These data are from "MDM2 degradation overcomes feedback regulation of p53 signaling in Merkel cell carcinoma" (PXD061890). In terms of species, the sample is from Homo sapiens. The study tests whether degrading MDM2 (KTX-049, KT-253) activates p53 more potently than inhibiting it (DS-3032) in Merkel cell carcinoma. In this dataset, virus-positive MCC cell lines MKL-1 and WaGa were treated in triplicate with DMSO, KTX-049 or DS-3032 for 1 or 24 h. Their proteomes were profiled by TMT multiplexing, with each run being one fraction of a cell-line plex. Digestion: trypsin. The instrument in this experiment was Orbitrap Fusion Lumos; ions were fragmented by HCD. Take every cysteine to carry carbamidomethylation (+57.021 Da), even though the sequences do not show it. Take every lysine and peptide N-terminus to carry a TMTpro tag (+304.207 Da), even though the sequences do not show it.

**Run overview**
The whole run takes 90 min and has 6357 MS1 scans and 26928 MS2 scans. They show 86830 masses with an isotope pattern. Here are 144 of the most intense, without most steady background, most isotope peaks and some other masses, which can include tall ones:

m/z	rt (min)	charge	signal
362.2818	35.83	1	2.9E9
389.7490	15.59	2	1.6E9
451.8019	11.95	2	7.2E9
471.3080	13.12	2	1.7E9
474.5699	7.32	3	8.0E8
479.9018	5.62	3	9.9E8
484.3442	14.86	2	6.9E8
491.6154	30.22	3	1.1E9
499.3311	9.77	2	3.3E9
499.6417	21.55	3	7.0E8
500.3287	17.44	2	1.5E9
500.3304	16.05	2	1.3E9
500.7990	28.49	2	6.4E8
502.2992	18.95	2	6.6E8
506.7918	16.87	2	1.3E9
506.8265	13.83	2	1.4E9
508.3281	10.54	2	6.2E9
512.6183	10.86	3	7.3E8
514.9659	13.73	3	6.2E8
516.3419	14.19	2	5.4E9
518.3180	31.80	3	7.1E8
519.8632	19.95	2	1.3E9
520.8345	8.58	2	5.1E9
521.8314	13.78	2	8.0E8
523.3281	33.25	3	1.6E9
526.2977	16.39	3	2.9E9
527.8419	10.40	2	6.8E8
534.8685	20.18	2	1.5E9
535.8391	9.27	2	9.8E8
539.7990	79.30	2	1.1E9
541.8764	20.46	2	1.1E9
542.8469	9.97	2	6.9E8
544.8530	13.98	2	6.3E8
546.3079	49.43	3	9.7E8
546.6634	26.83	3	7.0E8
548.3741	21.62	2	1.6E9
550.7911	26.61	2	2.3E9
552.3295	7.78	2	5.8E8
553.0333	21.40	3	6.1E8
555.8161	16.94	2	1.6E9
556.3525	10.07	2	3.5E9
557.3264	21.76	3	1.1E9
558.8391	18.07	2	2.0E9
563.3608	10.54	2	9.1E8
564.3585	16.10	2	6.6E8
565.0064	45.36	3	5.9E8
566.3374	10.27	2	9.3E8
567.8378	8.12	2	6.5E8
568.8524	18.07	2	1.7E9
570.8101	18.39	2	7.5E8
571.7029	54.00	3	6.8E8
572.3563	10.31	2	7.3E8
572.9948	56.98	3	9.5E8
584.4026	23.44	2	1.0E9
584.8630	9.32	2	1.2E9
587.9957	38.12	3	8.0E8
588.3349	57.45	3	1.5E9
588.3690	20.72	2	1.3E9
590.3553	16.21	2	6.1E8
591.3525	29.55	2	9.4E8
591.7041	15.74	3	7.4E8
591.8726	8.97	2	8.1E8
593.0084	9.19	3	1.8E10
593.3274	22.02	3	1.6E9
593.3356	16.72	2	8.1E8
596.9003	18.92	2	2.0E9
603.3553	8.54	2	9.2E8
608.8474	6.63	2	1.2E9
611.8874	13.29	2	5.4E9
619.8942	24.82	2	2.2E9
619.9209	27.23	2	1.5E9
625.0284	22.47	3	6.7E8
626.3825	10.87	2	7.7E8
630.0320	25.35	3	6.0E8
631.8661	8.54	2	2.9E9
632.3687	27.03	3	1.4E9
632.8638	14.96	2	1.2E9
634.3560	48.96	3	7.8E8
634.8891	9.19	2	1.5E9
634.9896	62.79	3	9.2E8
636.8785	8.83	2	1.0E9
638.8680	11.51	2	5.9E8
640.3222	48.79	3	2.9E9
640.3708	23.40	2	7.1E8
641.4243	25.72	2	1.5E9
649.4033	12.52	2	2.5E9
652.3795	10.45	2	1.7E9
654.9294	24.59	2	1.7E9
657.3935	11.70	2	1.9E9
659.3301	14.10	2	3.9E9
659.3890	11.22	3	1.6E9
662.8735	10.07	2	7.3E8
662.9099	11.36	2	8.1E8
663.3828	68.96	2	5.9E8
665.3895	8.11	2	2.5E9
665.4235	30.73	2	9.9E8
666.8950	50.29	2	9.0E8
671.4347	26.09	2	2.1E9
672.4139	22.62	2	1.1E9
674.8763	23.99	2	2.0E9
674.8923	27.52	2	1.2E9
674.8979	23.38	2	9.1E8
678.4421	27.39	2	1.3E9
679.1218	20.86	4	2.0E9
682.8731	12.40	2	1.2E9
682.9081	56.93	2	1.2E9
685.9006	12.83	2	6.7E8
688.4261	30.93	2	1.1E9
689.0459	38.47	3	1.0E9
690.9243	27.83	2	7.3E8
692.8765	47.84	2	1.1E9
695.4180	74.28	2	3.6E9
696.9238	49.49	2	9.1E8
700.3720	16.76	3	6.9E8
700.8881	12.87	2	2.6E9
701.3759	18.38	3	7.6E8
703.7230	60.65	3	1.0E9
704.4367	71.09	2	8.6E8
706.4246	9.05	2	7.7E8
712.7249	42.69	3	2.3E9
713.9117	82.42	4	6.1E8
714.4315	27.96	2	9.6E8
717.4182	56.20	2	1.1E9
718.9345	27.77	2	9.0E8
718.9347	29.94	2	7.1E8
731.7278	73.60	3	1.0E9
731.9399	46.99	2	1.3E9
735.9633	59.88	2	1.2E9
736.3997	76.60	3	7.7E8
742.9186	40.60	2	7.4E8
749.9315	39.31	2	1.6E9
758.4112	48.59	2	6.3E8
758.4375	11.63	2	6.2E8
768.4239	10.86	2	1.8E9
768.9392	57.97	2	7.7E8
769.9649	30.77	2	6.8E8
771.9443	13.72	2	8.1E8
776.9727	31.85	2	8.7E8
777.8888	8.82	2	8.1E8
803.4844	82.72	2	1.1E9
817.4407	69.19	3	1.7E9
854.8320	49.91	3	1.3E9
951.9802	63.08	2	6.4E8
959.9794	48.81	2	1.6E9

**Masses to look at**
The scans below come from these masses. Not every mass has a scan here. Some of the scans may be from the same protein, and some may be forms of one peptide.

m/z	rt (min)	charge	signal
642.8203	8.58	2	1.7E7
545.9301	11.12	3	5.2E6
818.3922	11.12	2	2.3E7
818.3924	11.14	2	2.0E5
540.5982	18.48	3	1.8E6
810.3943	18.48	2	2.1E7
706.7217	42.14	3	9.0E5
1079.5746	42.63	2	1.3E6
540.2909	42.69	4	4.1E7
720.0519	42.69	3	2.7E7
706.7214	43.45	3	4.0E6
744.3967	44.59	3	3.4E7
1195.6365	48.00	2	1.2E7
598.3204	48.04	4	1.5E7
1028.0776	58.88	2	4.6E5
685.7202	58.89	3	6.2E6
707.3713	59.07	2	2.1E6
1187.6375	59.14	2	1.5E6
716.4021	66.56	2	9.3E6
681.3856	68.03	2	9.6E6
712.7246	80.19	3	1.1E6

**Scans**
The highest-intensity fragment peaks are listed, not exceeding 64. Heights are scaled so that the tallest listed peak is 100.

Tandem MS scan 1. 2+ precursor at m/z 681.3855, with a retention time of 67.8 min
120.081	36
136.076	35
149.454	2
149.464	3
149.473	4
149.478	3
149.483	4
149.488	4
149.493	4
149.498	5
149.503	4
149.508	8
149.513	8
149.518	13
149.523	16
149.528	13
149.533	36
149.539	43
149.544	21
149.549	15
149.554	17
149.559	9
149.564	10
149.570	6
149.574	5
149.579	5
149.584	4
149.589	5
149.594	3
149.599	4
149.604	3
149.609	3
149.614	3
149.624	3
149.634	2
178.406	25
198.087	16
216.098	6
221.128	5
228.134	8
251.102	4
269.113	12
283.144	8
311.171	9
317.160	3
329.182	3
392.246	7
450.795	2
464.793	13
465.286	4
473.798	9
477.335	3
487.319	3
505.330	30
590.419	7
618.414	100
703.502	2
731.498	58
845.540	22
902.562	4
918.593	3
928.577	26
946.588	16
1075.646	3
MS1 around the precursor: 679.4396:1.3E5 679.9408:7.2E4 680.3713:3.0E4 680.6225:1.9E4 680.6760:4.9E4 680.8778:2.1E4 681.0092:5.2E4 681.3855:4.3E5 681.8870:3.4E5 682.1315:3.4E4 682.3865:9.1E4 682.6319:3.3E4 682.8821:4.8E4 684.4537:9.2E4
Assignment: SLIINTFYS
Confidence: 99%
Competing matches: n/a
From: Heat shock protein HSP 90-alpha (HSP90AA1, P07900) (or a close relative)
Fragment ions: y2 at 269.113 | b1 at 392.246 | b2 at 505.330 | b3 at 618.414 | b4 at 731.498 | b5 at 845.540 | b6 at 946.588 | y2-18 at 251.102 | b2-18 at 487.319 | b6-18 at 928.577 | b7-18 at 1075.646 | a2 at 477.335 | a3 at 590.419 | a4 at 703.502 | a6 at 918.593 | internal NT-18 at 198.087 | internal NT at 216.098 | internal IN at 228.134 | internal INT-18 at 311.171 | internal INT at 329.182 | immonium F at 120.081 | immonium Y at 136.076

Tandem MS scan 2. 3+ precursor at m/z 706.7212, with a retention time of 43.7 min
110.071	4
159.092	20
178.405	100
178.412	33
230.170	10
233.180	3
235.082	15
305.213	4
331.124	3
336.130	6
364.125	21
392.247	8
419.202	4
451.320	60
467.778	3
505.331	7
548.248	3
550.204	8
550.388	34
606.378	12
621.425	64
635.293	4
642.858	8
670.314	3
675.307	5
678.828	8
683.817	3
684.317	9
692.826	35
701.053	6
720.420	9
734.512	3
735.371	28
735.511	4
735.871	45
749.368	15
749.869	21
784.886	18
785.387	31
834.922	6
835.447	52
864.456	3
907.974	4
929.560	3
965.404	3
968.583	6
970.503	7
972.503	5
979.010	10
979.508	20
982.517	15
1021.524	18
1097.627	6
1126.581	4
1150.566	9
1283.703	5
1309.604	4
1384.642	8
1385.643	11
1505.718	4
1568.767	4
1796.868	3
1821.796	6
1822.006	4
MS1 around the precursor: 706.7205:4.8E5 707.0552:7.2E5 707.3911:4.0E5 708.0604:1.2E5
Assignment: SLTNDWED[-18.0106]HLAVK
Confidence: 85%
Competing matches: something else - 15%
From: Heat shock protein HSP 90-alpha (HSP90AA1, P07900) (or a close relative)
Fragment ions: y1 at 451.320 | y2 at 550.388 | y3 at 621.425 | y4 at 734.512 | y6 at 968.583 | y7 at 1097.627 | y8 at 1283.703 | b1 at 392.247 | b2 at 505.331 | b3 at 606.378 | b4 at 720.420 | b5 at 835.447 | b6 at 1021.524 | b7 at 1150.566 | b9 at 1384.642 | b9(2+) at 692.826 | b10(2+) at 749.368 | b11 at 1568.767 | b11(2+) at 784.886 | b9-18(2+) at 683.817 | b9-17(2+) at 684.317 | internal D[-18.0106]H at 235.082 | internal TND at 331.124 | internal ED[-18.0106]H at 364.125 | internal D[-18.0106]HLA at 419.202 | internal WED[-18.0106]H at 550.204 | immonium H at 110.071 | immonium W at 159.092 | tag ion at 305.213 | b10(2+) iso1 at 749.869 | b11(2+) iso1 at 785.387 | b9 iso1 at 1385.643

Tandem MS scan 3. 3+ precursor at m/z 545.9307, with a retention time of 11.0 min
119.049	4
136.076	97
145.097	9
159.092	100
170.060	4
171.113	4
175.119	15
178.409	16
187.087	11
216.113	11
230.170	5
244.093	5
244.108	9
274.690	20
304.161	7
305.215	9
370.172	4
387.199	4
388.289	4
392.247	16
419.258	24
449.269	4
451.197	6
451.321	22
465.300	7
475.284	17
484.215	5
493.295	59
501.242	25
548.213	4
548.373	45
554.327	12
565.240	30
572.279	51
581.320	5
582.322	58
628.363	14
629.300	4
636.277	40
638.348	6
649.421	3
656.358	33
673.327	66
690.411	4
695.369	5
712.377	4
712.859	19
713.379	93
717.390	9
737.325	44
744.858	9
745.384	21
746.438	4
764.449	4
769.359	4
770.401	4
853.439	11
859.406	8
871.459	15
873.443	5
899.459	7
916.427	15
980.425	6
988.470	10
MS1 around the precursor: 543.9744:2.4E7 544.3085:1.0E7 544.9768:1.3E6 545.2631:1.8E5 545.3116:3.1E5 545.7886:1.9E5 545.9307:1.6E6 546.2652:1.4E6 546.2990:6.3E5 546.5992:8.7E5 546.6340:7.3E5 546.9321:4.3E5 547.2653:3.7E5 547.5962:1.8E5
Assignment: STYGWTANM[+15.9949]ER
Confidence: 99%
Competing matches: n/a
From: Heat shock protein HSP 90-alpha (HSP90AA1, P07900) (or a close relative)
Fragment ions: y1 at 175.119 | y2 at 304.161 | y3 at 451.197 | y4 at 565.240 | y5 at 636.277 | y6 at 737.325 | y8 at 980.425 | b1 at 392.247 | b2 at 493.295 | b3 at 656.358 | b4 at 713.379 | b5 at 899.459 | y3-64 at 387.199 | y4-64 at 501.242 | y4-17 at 548.213 | y5-64 at 572.279 | y6-64 at 673.327 | y7-64 at 859.406 | y8-64 at 916.427 | b2-18 at 475.284 | b3-18 at 638.348 | b4-18 at 695.369 | a2 at 465.300 | a3 at 628.363 | a5 at 871.459 | internal GW-28 at 216.113 | internal GW at 244.108 | immonium Y at 136.076 | immonium W at 159.092 | tag ion at 305.215

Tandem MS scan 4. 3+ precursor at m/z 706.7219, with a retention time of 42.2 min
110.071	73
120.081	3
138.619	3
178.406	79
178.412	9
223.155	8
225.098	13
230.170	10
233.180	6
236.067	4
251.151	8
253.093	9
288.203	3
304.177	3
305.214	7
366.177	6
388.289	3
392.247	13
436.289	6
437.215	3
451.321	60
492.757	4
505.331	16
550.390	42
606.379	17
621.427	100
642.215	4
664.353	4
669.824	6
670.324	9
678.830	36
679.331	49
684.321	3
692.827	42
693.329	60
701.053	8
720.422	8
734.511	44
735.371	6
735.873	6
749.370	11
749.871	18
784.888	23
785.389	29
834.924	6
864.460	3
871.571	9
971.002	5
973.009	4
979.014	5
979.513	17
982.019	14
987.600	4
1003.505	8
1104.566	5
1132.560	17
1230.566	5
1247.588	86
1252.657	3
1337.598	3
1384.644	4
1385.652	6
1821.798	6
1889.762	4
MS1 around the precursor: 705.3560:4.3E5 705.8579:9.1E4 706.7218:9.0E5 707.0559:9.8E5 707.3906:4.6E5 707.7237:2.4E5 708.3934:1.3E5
Same precursor as scan 2, but 2 min earlier. A modification may sit on another residue here, which would move the fragments between the two sites. The peaks in common include that scan's b9, b9(2+), b10(2+), b11(2+), y1, y2, y3 and y4.
Assignment: SLTND[-18.0106]WEDHLAVK
Confidence: 75%
Competing matches: SLTNDWE[-18.0106]DHLAVK - 10%; something else - 15%
Positional isomers that this scan does not fully resolve.
From: Heat shock protein HSP 90-alpha (HSP90AA1, P07900) (or a close relative)
Fragment ions (best match): y1 at 451.321 | y2 at 550.390 | y3 at 621.427 | y4 at 734.511 | y5 at 871.571 | y5(2+) at 436.289 | b1 at 392.247 | b2 at 505.331 | b3 at 606.379 | b4 at 720.422 | b7 at 1132.560 | b8 at 1247.588 | b9 at 1384.644 | b9(2+) at 692.827 | b10(2+) at 749.370 | b11(2+) at 784.888 | b8-17 at 1230.566 | a7 at 1104.566 | precursor-17(3+) at 701.053 | internal HL-28 at 223.155 | internal DH-28 at 225.098 | internal HL at 251.151 | internal DH at 253.093 | internal DHL at 366.177 | internal DHLA at 437.215 | immonium H at 110.071 | tag ion at 305.214 | b9(2+) iso1 at 693.329 | b10(2+) iso1 at 749.871 | b11(2+) iso1 at 785.389 | b9 iso1 at 1385.652

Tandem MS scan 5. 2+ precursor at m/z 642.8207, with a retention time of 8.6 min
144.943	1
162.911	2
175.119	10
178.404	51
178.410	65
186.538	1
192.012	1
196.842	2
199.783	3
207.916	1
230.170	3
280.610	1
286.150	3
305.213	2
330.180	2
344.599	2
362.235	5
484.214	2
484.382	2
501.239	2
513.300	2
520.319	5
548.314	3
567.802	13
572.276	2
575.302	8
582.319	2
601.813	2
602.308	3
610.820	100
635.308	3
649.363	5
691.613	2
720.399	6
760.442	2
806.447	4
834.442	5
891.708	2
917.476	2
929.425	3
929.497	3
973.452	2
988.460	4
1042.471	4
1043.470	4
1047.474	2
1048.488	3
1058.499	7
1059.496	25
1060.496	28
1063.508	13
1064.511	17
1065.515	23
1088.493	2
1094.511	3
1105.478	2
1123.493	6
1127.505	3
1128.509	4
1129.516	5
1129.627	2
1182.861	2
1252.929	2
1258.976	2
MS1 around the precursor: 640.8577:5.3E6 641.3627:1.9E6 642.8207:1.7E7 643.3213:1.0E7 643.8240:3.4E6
Compared with scan 3, this peptide measures about 351.14 Da lighter. Shared peaks include scan 3's y1. Moved by the same mass: that scan's b4 to 362.235 (b1 here), b5 to 548.314 (b2 here).
Assignment: GWTANM[+15.9949]ER
Confidence: 85%
Competing matches: something else - 15%
From: Heat shock protein HSP 90-alpha (HSP90AA1, P07900) (or a close relative)
Fragment ions: y1 at 175.119 | b1 at 362.235 | b2 at 548.314 | b3 at 649.363 | b4 at 720.399 | b5 at 834.442 | y2-18 at 286.150 | y4-64 at 501.239 | y5-64 at 572.276 | b6-64 at 917.476 | a2 at 520.319 | a5 at 806.447 | precursor-64(2+) at 610.820 | tag ion at 305.213

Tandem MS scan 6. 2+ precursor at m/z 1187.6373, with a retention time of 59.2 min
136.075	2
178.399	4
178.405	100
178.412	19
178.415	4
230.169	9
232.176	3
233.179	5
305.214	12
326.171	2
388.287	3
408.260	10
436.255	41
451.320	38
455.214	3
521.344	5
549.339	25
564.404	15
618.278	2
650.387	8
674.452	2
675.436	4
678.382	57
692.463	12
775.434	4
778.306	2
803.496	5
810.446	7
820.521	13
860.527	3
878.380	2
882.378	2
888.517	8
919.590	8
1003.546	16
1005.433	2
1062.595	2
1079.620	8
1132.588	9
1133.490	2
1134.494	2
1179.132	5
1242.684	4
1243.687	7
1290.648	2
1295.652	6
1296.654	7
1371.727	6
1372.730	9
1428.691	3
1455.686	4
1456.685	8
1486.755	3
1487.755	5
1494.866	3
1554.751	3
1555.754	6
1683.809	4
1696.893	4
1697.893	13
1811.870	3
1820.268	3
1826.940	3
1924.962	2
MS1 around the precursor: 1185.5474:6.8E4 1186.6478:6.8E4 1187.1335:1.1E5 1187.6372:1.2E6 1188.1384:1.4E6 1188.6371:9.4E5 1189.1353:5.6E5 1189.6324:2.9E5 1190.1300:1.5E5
Assignment: MIEPIDEYCVQQLK
Confidence: 99%
Competing matches: n/a
From: Heat shock protein HSP 90-alpha (HSP90AA1, P07900)
Fragment ions: y1 at 451.320 | y2 at 564.404 | y3 at 692.463 | y4 at 820.521 | y5 at 919.590 | y6 at 1079.620 | y7 at 1242.684 | y8 at 1371.727 | y9 at 1486.755 | y11 at 1696.893 | b1 at 436.255 | b2 at 549.339 | b3 at 678.382 | b4 at 775.434 | b5 at 888.517 | b6 at 1003.546 | b7 at 1132.588 | b8 at 1295.652 | b9 at 1455.686 | b10 at 1554.751 | y3-18 at 674.452 | y3-17 at 675.436 | y4-17 at 803.496 | y6-17 at 1062.595 | a1 at 408.260 | a2 at 521.344 | a3 at 650.387 | a5 at 860.527 | precursor-17(2+) at 1179.132 | internal PID at 326.171 | internal EPID at 455.214 | internal PIDEY at 618.278 | internal PIDEYC at 778.306 | immonium Y at 136.075 | tag ion at 305.214 | b8 iso1 at 1296.654 | y8 iso1 at 1372.730

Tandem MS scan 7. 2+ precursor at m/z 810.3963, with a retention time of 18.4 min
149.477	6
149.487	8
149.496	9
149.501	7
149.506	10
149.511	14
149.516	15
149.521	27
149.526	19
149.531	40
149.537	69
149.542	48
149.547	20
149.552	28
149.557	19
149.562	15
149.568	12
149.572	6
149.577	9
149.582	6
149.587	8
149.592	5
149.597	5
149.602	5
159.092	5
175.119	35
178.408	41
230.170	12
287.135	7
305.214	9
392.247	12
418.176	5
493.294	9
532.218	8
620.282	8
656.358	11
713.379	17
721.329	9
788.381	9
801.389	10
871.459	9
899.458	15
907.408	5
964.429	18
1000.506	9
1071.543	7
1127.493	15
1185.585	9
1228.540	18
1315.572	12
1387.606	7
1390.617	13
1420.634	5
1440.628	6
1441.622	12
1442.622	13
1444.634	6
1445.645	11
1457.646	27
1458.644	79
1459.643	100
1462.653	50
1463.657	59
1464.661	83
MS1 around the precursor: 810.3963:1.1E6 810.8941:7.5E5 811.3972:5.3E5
Relative to scan 3, this peptide measures about 15.99 Da lighter. Shared peaks include scan 3's b1, b2, b3, b4, b5 and y1. Moved by the same mass: that scan's y5 to 620.282, y6 to 721.329, y8 to 964.429.
Assignment: STYGWTANMER
Confidence: 99%
Competing matches: n/a
From: Heat shock protein HSP 90-alpha (HSP90AA1, P07900) (or a close relative)
Fragment ions: y1 at 175.119 | y5 at 620.282 | y6 at 721.329 | y7 at 907.408 | y8 at 964.429 | y9 at 1127.493 | y10 at 1228.540 | b1 at 392.247 | b2 at 493.294 | b3 at 656.358 | b4 at 713.379 | b5 at 899.458 | b6 at 1000.506 | b7 at 1071.543 | b8 at 1185.585 | y2-17 at 287.135 | y3-17 at 418.176 | y4-17 at 532.218 | a5 at 871.459 | precursor-18(2+) at 801.389 | immonium W at 159.092 | tag ion at 305.214

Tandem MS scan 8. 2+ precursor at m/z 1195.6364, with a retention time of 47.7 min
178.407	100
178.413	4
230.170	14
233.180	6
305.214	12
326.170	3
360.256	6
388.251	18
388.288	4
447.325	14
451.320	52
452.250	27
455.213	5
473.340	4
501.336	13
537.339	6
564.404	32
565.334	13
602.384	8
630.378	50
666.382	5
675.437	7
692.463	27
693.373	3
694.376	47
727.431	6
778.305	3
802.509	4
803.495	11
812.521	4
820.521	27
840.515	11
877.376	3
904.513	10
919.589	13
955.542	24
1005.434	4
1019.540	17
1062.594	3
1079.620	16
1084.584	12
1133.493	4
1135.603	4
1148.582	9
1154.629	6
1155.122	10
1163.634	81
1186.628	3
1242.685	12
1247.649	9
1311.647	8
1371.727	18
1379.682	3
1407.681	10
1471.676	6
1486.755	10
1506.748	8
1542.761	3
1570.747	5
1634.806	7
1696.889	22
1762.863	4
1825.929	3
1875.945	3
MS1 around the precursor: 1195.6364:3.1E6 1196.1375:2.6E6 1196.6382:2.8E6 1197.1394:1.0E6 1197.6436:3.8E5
Against scan 6, this peptide measures about 16.00 Da heavier. Shared peaks include that scan's y3, y4, y5, y6, y7, y8, y9 and y11. Shifted by that mass: that scan's b1 to 452.250, b2 to 565.334, b3 to 694.376, b5 to 904.513, b6 to 1019.540.
Assignment: M[+15.9949]IEPIDEYCVQQLK
Confidence: 99%
Competing matches: n/a
From: Heat shock protein HSP 90-alpha (HSP90AA1, P07900)
Fragment ions: y1 at 451.320 | y2 at 564.404 | y3 at 692.463 | y4 at 820.521 | y5 at 919.589 | y6 at 1079.620 | y7 at 1242.685 | y8 at 1371.727 | y9 at 1486.755 | y11 at 1696.889 | y12 at 1825.929 | b1 at 452.250 | b2 at 565.334 | b3 at 694.376 | b5 at 904.513 | b6 at 1019.540 | b7 at 1148.582 | b8 at 1311.647 | b9 at 1471.676 | b10 at 1570.747 | y3-17 at 675.437 | y4-18 at 802.509 | y4-17 at 803.495 | y6-17 at 1062.594 | b2-64 at 501.336 | b3-64 at 630.378 | b4-64 at 727.431 | b5-64 at 840.515 | b6-64 at 955.542 | b7-64 at 1084.584 | b8-64 at 1247.649 | b9-64 at 1407.681 | b10-64 at 1506.748 | b11-64 at 1634.806 | b12-64 at 1762.863 | b13-64 at 1875.945 | a2 at 537.339 | a3 at 666.382 | precursor-64(2+) at 1163.634 | precursor-18(2+) at 1186.628 | internal PID at 326.170 | internal EPID at 455.213 | internal PIDEYC at 778.305 | tag ion at 305.214

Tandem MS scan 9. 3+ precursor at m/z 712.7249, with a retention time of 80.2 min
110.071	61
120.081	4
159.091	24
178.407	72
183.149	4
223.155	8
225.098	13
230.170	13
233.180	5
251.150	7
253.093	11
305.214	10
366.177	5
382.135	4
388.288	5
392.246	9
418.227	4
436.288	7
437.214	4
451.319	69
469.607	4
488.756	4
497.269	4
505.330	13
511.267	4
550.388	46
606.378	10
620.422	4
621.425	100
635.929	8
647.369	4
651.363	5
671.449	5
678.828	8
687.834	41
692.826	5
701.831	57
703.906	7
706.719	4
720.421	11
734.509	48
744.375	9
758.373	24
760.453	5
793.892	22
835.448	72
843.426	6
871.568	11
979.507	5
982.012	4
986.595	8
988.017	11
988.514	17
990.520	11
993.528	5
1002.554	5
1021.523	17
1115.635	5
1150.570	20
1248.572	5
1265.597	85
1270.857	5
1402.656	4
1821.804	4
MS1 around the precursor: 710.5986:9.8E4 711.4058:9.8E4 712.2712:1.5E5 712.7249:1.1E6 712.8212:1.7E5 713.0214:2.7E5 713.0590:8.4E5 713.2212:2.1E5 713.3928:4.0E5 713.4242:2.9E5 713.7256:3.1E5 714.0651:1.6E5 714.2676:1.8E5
Compared with scan 2, this peptide measures about 18.01 Da heavier. The peaks in common include scan 2's b4, b5, b6, b7, y1, y2, y3 and y4. Moved by the same mass, divided by the ion's charge: scan 2's b9 to 1402.656, b9(2+) to 701.831, b10(2+) to 758.373, b11(2+) to 793.892, y6 to 986.595.
Assignment: SLTNDWEDHLAVK
Confidence: 99%
Competing matches: n/a
From: Heat shock protein HSP 90-alpha (HSP90AA1, P07900) (or a close relative)
Fragment ions: y1 at 451.319 | y2 at 550.388 | y3 at 621.425 | y4 at 734.509 | y5 at 871.568 | y5(2+) at 436.288 | y6 at 986.595 | y7 at 1115.635 | y8(2+) at 651.363 | b1 at 392.246 | b2 at 505.330 | b3 at 606.378 | b4 at 720.421 | b5 at 835.448 | b6 at 1021.523 | b7 at 1150.570 | b8 at 1265.597 | b9 at 1402.656 | b9(2+) at 701.831 | b10(2+) at 758.373 | b11(2+) at 793.892 | b12(2+) at 843.426 | b8-17 at 1248.572 | b9-18(2+) at 692.826 | a6 at 993.528 | precursor-18(3+) at 706.719 | internal HL-28 at 223.155 | internal DH-28 at 225.098 | internal HL at 251.150 | internal DH at 253.093 | internal DHL at 366.177 | internal EDH at 382.135 | internal DHLA at 437.214 | immonium H at 110.071 | immonium W at 159.091 | tag ion at 305.214

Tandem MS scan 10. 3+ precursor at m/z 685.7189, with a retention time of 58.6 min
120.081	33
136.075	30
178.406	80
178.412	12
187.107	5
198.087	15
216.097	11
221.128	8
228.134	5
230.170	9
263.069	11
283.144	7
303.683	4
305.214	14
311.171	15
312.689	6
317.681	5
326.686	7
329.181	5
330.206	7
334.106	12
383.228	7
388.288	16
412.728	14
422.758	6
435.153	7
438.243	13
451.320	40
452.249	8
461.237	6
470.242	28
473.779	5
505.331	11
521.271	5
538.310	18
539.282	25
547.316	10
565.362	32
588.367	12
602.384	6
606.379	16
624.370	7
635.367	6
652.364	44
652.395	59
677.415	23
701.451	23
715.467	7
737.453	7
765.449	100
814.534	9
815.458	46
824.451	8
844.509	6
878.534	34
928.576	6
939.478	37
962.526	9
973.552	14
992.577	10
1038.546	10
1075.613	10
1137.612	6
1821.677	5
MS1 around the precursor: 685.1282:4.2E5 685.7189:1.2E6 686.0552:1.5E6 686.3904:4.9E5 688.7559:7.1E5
Assignment: M[+15.9949]SLIINTFYSNK
Confidence: 99%
Competing matches: n/a
From: Heat shock protein HSP 90-alpha (HSP90AA1, P07900) (or a close relative)
Fragment ions: y1 at 451.320 | y2 at 565.362 | y3 at 652.395 | y4 at 815.458 | y5 at 962.526 | b1 at 452.249 | b2 at 539.282 | b3 at 652.364 | b4 at 765.449 | b5 at 878.534 | b6 at 992.577 | y3-17 at 635.367 | b2-18 at 521.271 | b3-64 at 588.367 | b4-64 at 701.451 | b5-64 at 814.534 | b6-64 at 928.576 | b7-18 at 1075.613 | a3 at 624.370 | a4 at 737.453 | internal NT-18 at 198.087 | internal NT at 216.097 | internal IN at 228.134 | internal INT-18 at 311.171 | internal INT at 329.181 | immonium F at 120.081 | immonium Y at 136.075 | tag ion at 305.214

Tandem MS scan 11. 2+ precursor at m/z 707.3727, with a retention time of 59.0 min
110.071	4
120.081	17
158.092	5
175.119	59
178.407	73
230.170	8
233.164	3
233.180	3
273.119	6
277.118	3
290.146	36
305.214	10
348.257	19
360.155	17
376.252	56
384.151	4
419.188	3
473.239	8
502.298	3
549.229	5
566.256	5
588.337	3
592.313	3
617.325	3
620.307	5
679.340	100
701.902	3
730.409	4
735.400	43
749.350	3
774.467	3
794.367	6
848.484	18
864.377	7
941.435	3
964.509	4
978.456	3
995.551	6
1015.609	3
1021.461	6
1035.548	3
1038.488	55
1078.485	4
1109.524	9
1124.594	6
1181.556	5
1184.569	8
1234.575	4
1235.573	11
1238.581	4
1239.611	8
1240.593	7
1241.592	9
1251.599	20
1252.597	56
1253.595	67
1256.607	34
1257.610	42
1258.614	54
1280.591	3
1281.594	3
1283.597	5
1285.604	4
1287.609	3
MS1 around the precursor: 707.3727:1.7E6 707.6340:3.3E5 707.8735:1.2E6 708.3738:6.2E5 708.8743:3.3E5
Assignment: APFDLFEN[+0.9840]R
Confidence: 99%
Competing matches: n/a
From: Heat shock protein HSP 90-alpha (HSP90AA1, P07900)
Fragment ions: y1 at 175.119 | y2 at 290.146 | y3 at 419.188 | y4 at 566.256 | y5 at 679.340 | y6 at 794.367 | y7 at 941.435 | y8 at 1038.488 | b1 at 376.252 | b4 at 735.400 | b5 at 848.484 | b6 at 995.551 | b7 at 1124.594 | b8 at 1239.611 | y1-17 at 158.092 | y2-17 at 273.119 | y4-17 at 549.229 | y8-17 at 1021.461 | a1 at 348.257 | internal FE at 277.118 | internal PFD at 360.155 | internal PFDL at 473.239 | internal PFDLF at 620.307 | internal PFDLFE at 749.350 | immonium F at 120.081 | tag ion at 305.214

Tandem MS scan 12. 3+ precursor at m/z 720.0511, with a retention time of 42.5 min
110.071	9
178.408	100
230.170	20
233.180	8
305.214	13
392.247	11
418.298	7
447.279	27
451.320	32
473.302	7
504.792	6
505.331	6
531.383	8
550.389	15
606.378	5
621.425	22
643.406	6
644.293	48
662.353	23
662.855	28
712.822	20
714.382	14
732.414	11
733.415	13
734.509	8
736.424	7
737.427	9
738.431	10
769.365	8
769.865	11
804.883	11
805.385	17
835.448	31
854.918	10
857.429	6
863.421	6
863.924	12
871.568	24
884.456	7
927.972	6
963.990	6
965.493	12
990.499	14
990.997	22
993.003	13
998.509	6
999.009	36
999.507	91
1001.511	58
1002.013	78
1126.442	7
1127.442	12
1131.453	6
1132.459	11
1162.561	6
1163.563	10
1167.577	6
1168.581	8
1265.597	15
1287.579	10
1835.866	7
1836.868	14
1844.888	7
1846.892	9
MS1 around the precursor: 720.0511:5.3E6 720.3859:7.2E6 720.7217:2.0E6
Against scan 9, this peptide measures about 21.98 Da heavier. Shared peaks include that scan's b2, b3, b5, y1, y2, y3, y4 and y5. Moved by the same mass, divided by the ion's charge: that scan's b8 to 1287.579, b9(2+) to 712.822, b10(2+) to 769.365, b11(2+) to 804.883, y8(2+) to 662.353.
Assignment: SLTNDWEDHLAVK with a sodium ion in place of a proton (+21.982 Da) (unlocalised)
Confidence: 90%
Competing matches: n/a
From: Heat shock protein HSP 90-alpha (HSP90AA1, P07900) (or a close relative)
Fragment ions: y1 at 451.320 | y2 at 550.389 | y3 at 621.425 | y4 at 734.509 | y5 at 871.568 | y6(2+) at 504.792 | y8(2+) at 662.353 | b1 at 392.247 | b2 at 505.331 | b3 at 606.378 | b5 at 835.448 | b8 at 1287.579 | b9(2+) at 712.822 | b10(2+) at 769.365 | b11(2+) at 804.883 | precursor-17(3+) at 714.382 | immonium H at 110.071 | tag ion at 305.214 | y8(2+) iso1 at 662.855 | b10(2+) iso1 at 769.865 | b11(2+) iso1 at 805.385

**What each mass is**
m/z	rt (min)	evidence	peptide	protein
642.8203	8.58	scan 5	GWTANM[+15.9949]ER	HSP90AA1 (or a close relative)
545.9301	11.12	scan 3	STYGWTANM[+15.9949]ER	HSP90AA1 (or a close relative)
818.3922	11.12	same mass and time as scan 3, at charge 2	STYGWTANM[+15.9949]ER	HSP90AA1 (or a close relative)
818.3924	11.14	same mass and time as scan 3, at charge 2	STYGWTANM[+15.9949]ER	HSP90AA1 (or a close relative)
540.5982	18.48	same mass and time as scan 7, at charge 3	STYGWTANMER	HSP90AA1 (or a close relative)
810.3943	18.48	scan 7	STYGWTANMER	HSP90AA1 (or a close relative)
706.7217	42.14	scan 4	SLTND[-18.0106]WEDHLAVK (site uncertain)	HSP90AA1 (or a close relative)
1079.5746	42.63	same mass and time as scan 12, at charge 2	SLTNDWEDHLAVK with a sodium ion in place of a proton (+21.982 Da); the site is not settled	HSP90AA1 (or a close relative)
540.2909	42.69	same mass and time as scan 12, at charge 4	SLTNDWEDHLAVK with a sodium ion in place of a proton (+21.982 Da); the site is not settled	HSP90AA1 (or a close relative)
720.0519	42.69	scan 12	SLTNDWEDHLAVK and a sodium ion in place of a proton (+21.982 Da), position not fixed by the fragments	HSP90AA1 (or a close relative)
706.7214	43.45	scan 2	SLTNDWED[-18.0106]HLAVK	HSP90AA1 (or a close relative)
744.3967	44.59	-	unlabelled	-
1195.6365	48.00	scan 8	M[+15.9949]IEPIDEYCVQQLK	HSP90AA1
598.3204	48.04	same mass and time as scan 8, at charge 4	M[+15.9949]IEPIDEYCVQQLK	HSP90AA1
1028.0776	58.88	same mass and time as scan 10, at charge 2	M[+15.9949]SLIINTFYSNK	HSP90AA1 (or a close relative)
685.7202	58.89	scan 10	M[+15.9949]SLIINTFYSNK	HSP90AA1 (or a close relative)
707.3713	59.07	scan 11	APFDLFEN[+0.9840]R	HSP90AA1
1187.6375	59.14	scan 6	MIEPIDEYCVQQLK	HSP90AA1
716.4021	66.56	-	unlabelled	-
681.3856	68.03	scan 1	SLIINTFYS	HSP90AA1 (or a close relative)
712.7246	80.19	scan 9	SLTNDWEDHLAVK	HSP90AA1 (or a close relative)

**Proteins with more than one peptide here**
- Scans 1, 2, 3, 4, 5, 6, 7, 8, 9, 10, 11 and 12: 7 peptides of Heat shock protein HSP 90-alpha (HSP90AA1, P07900). These scans cover residues 30-41, 315-327, 347-355, 521-534 and 602-612 of its 732 residues. 5 of the peptides could also come from a close relative.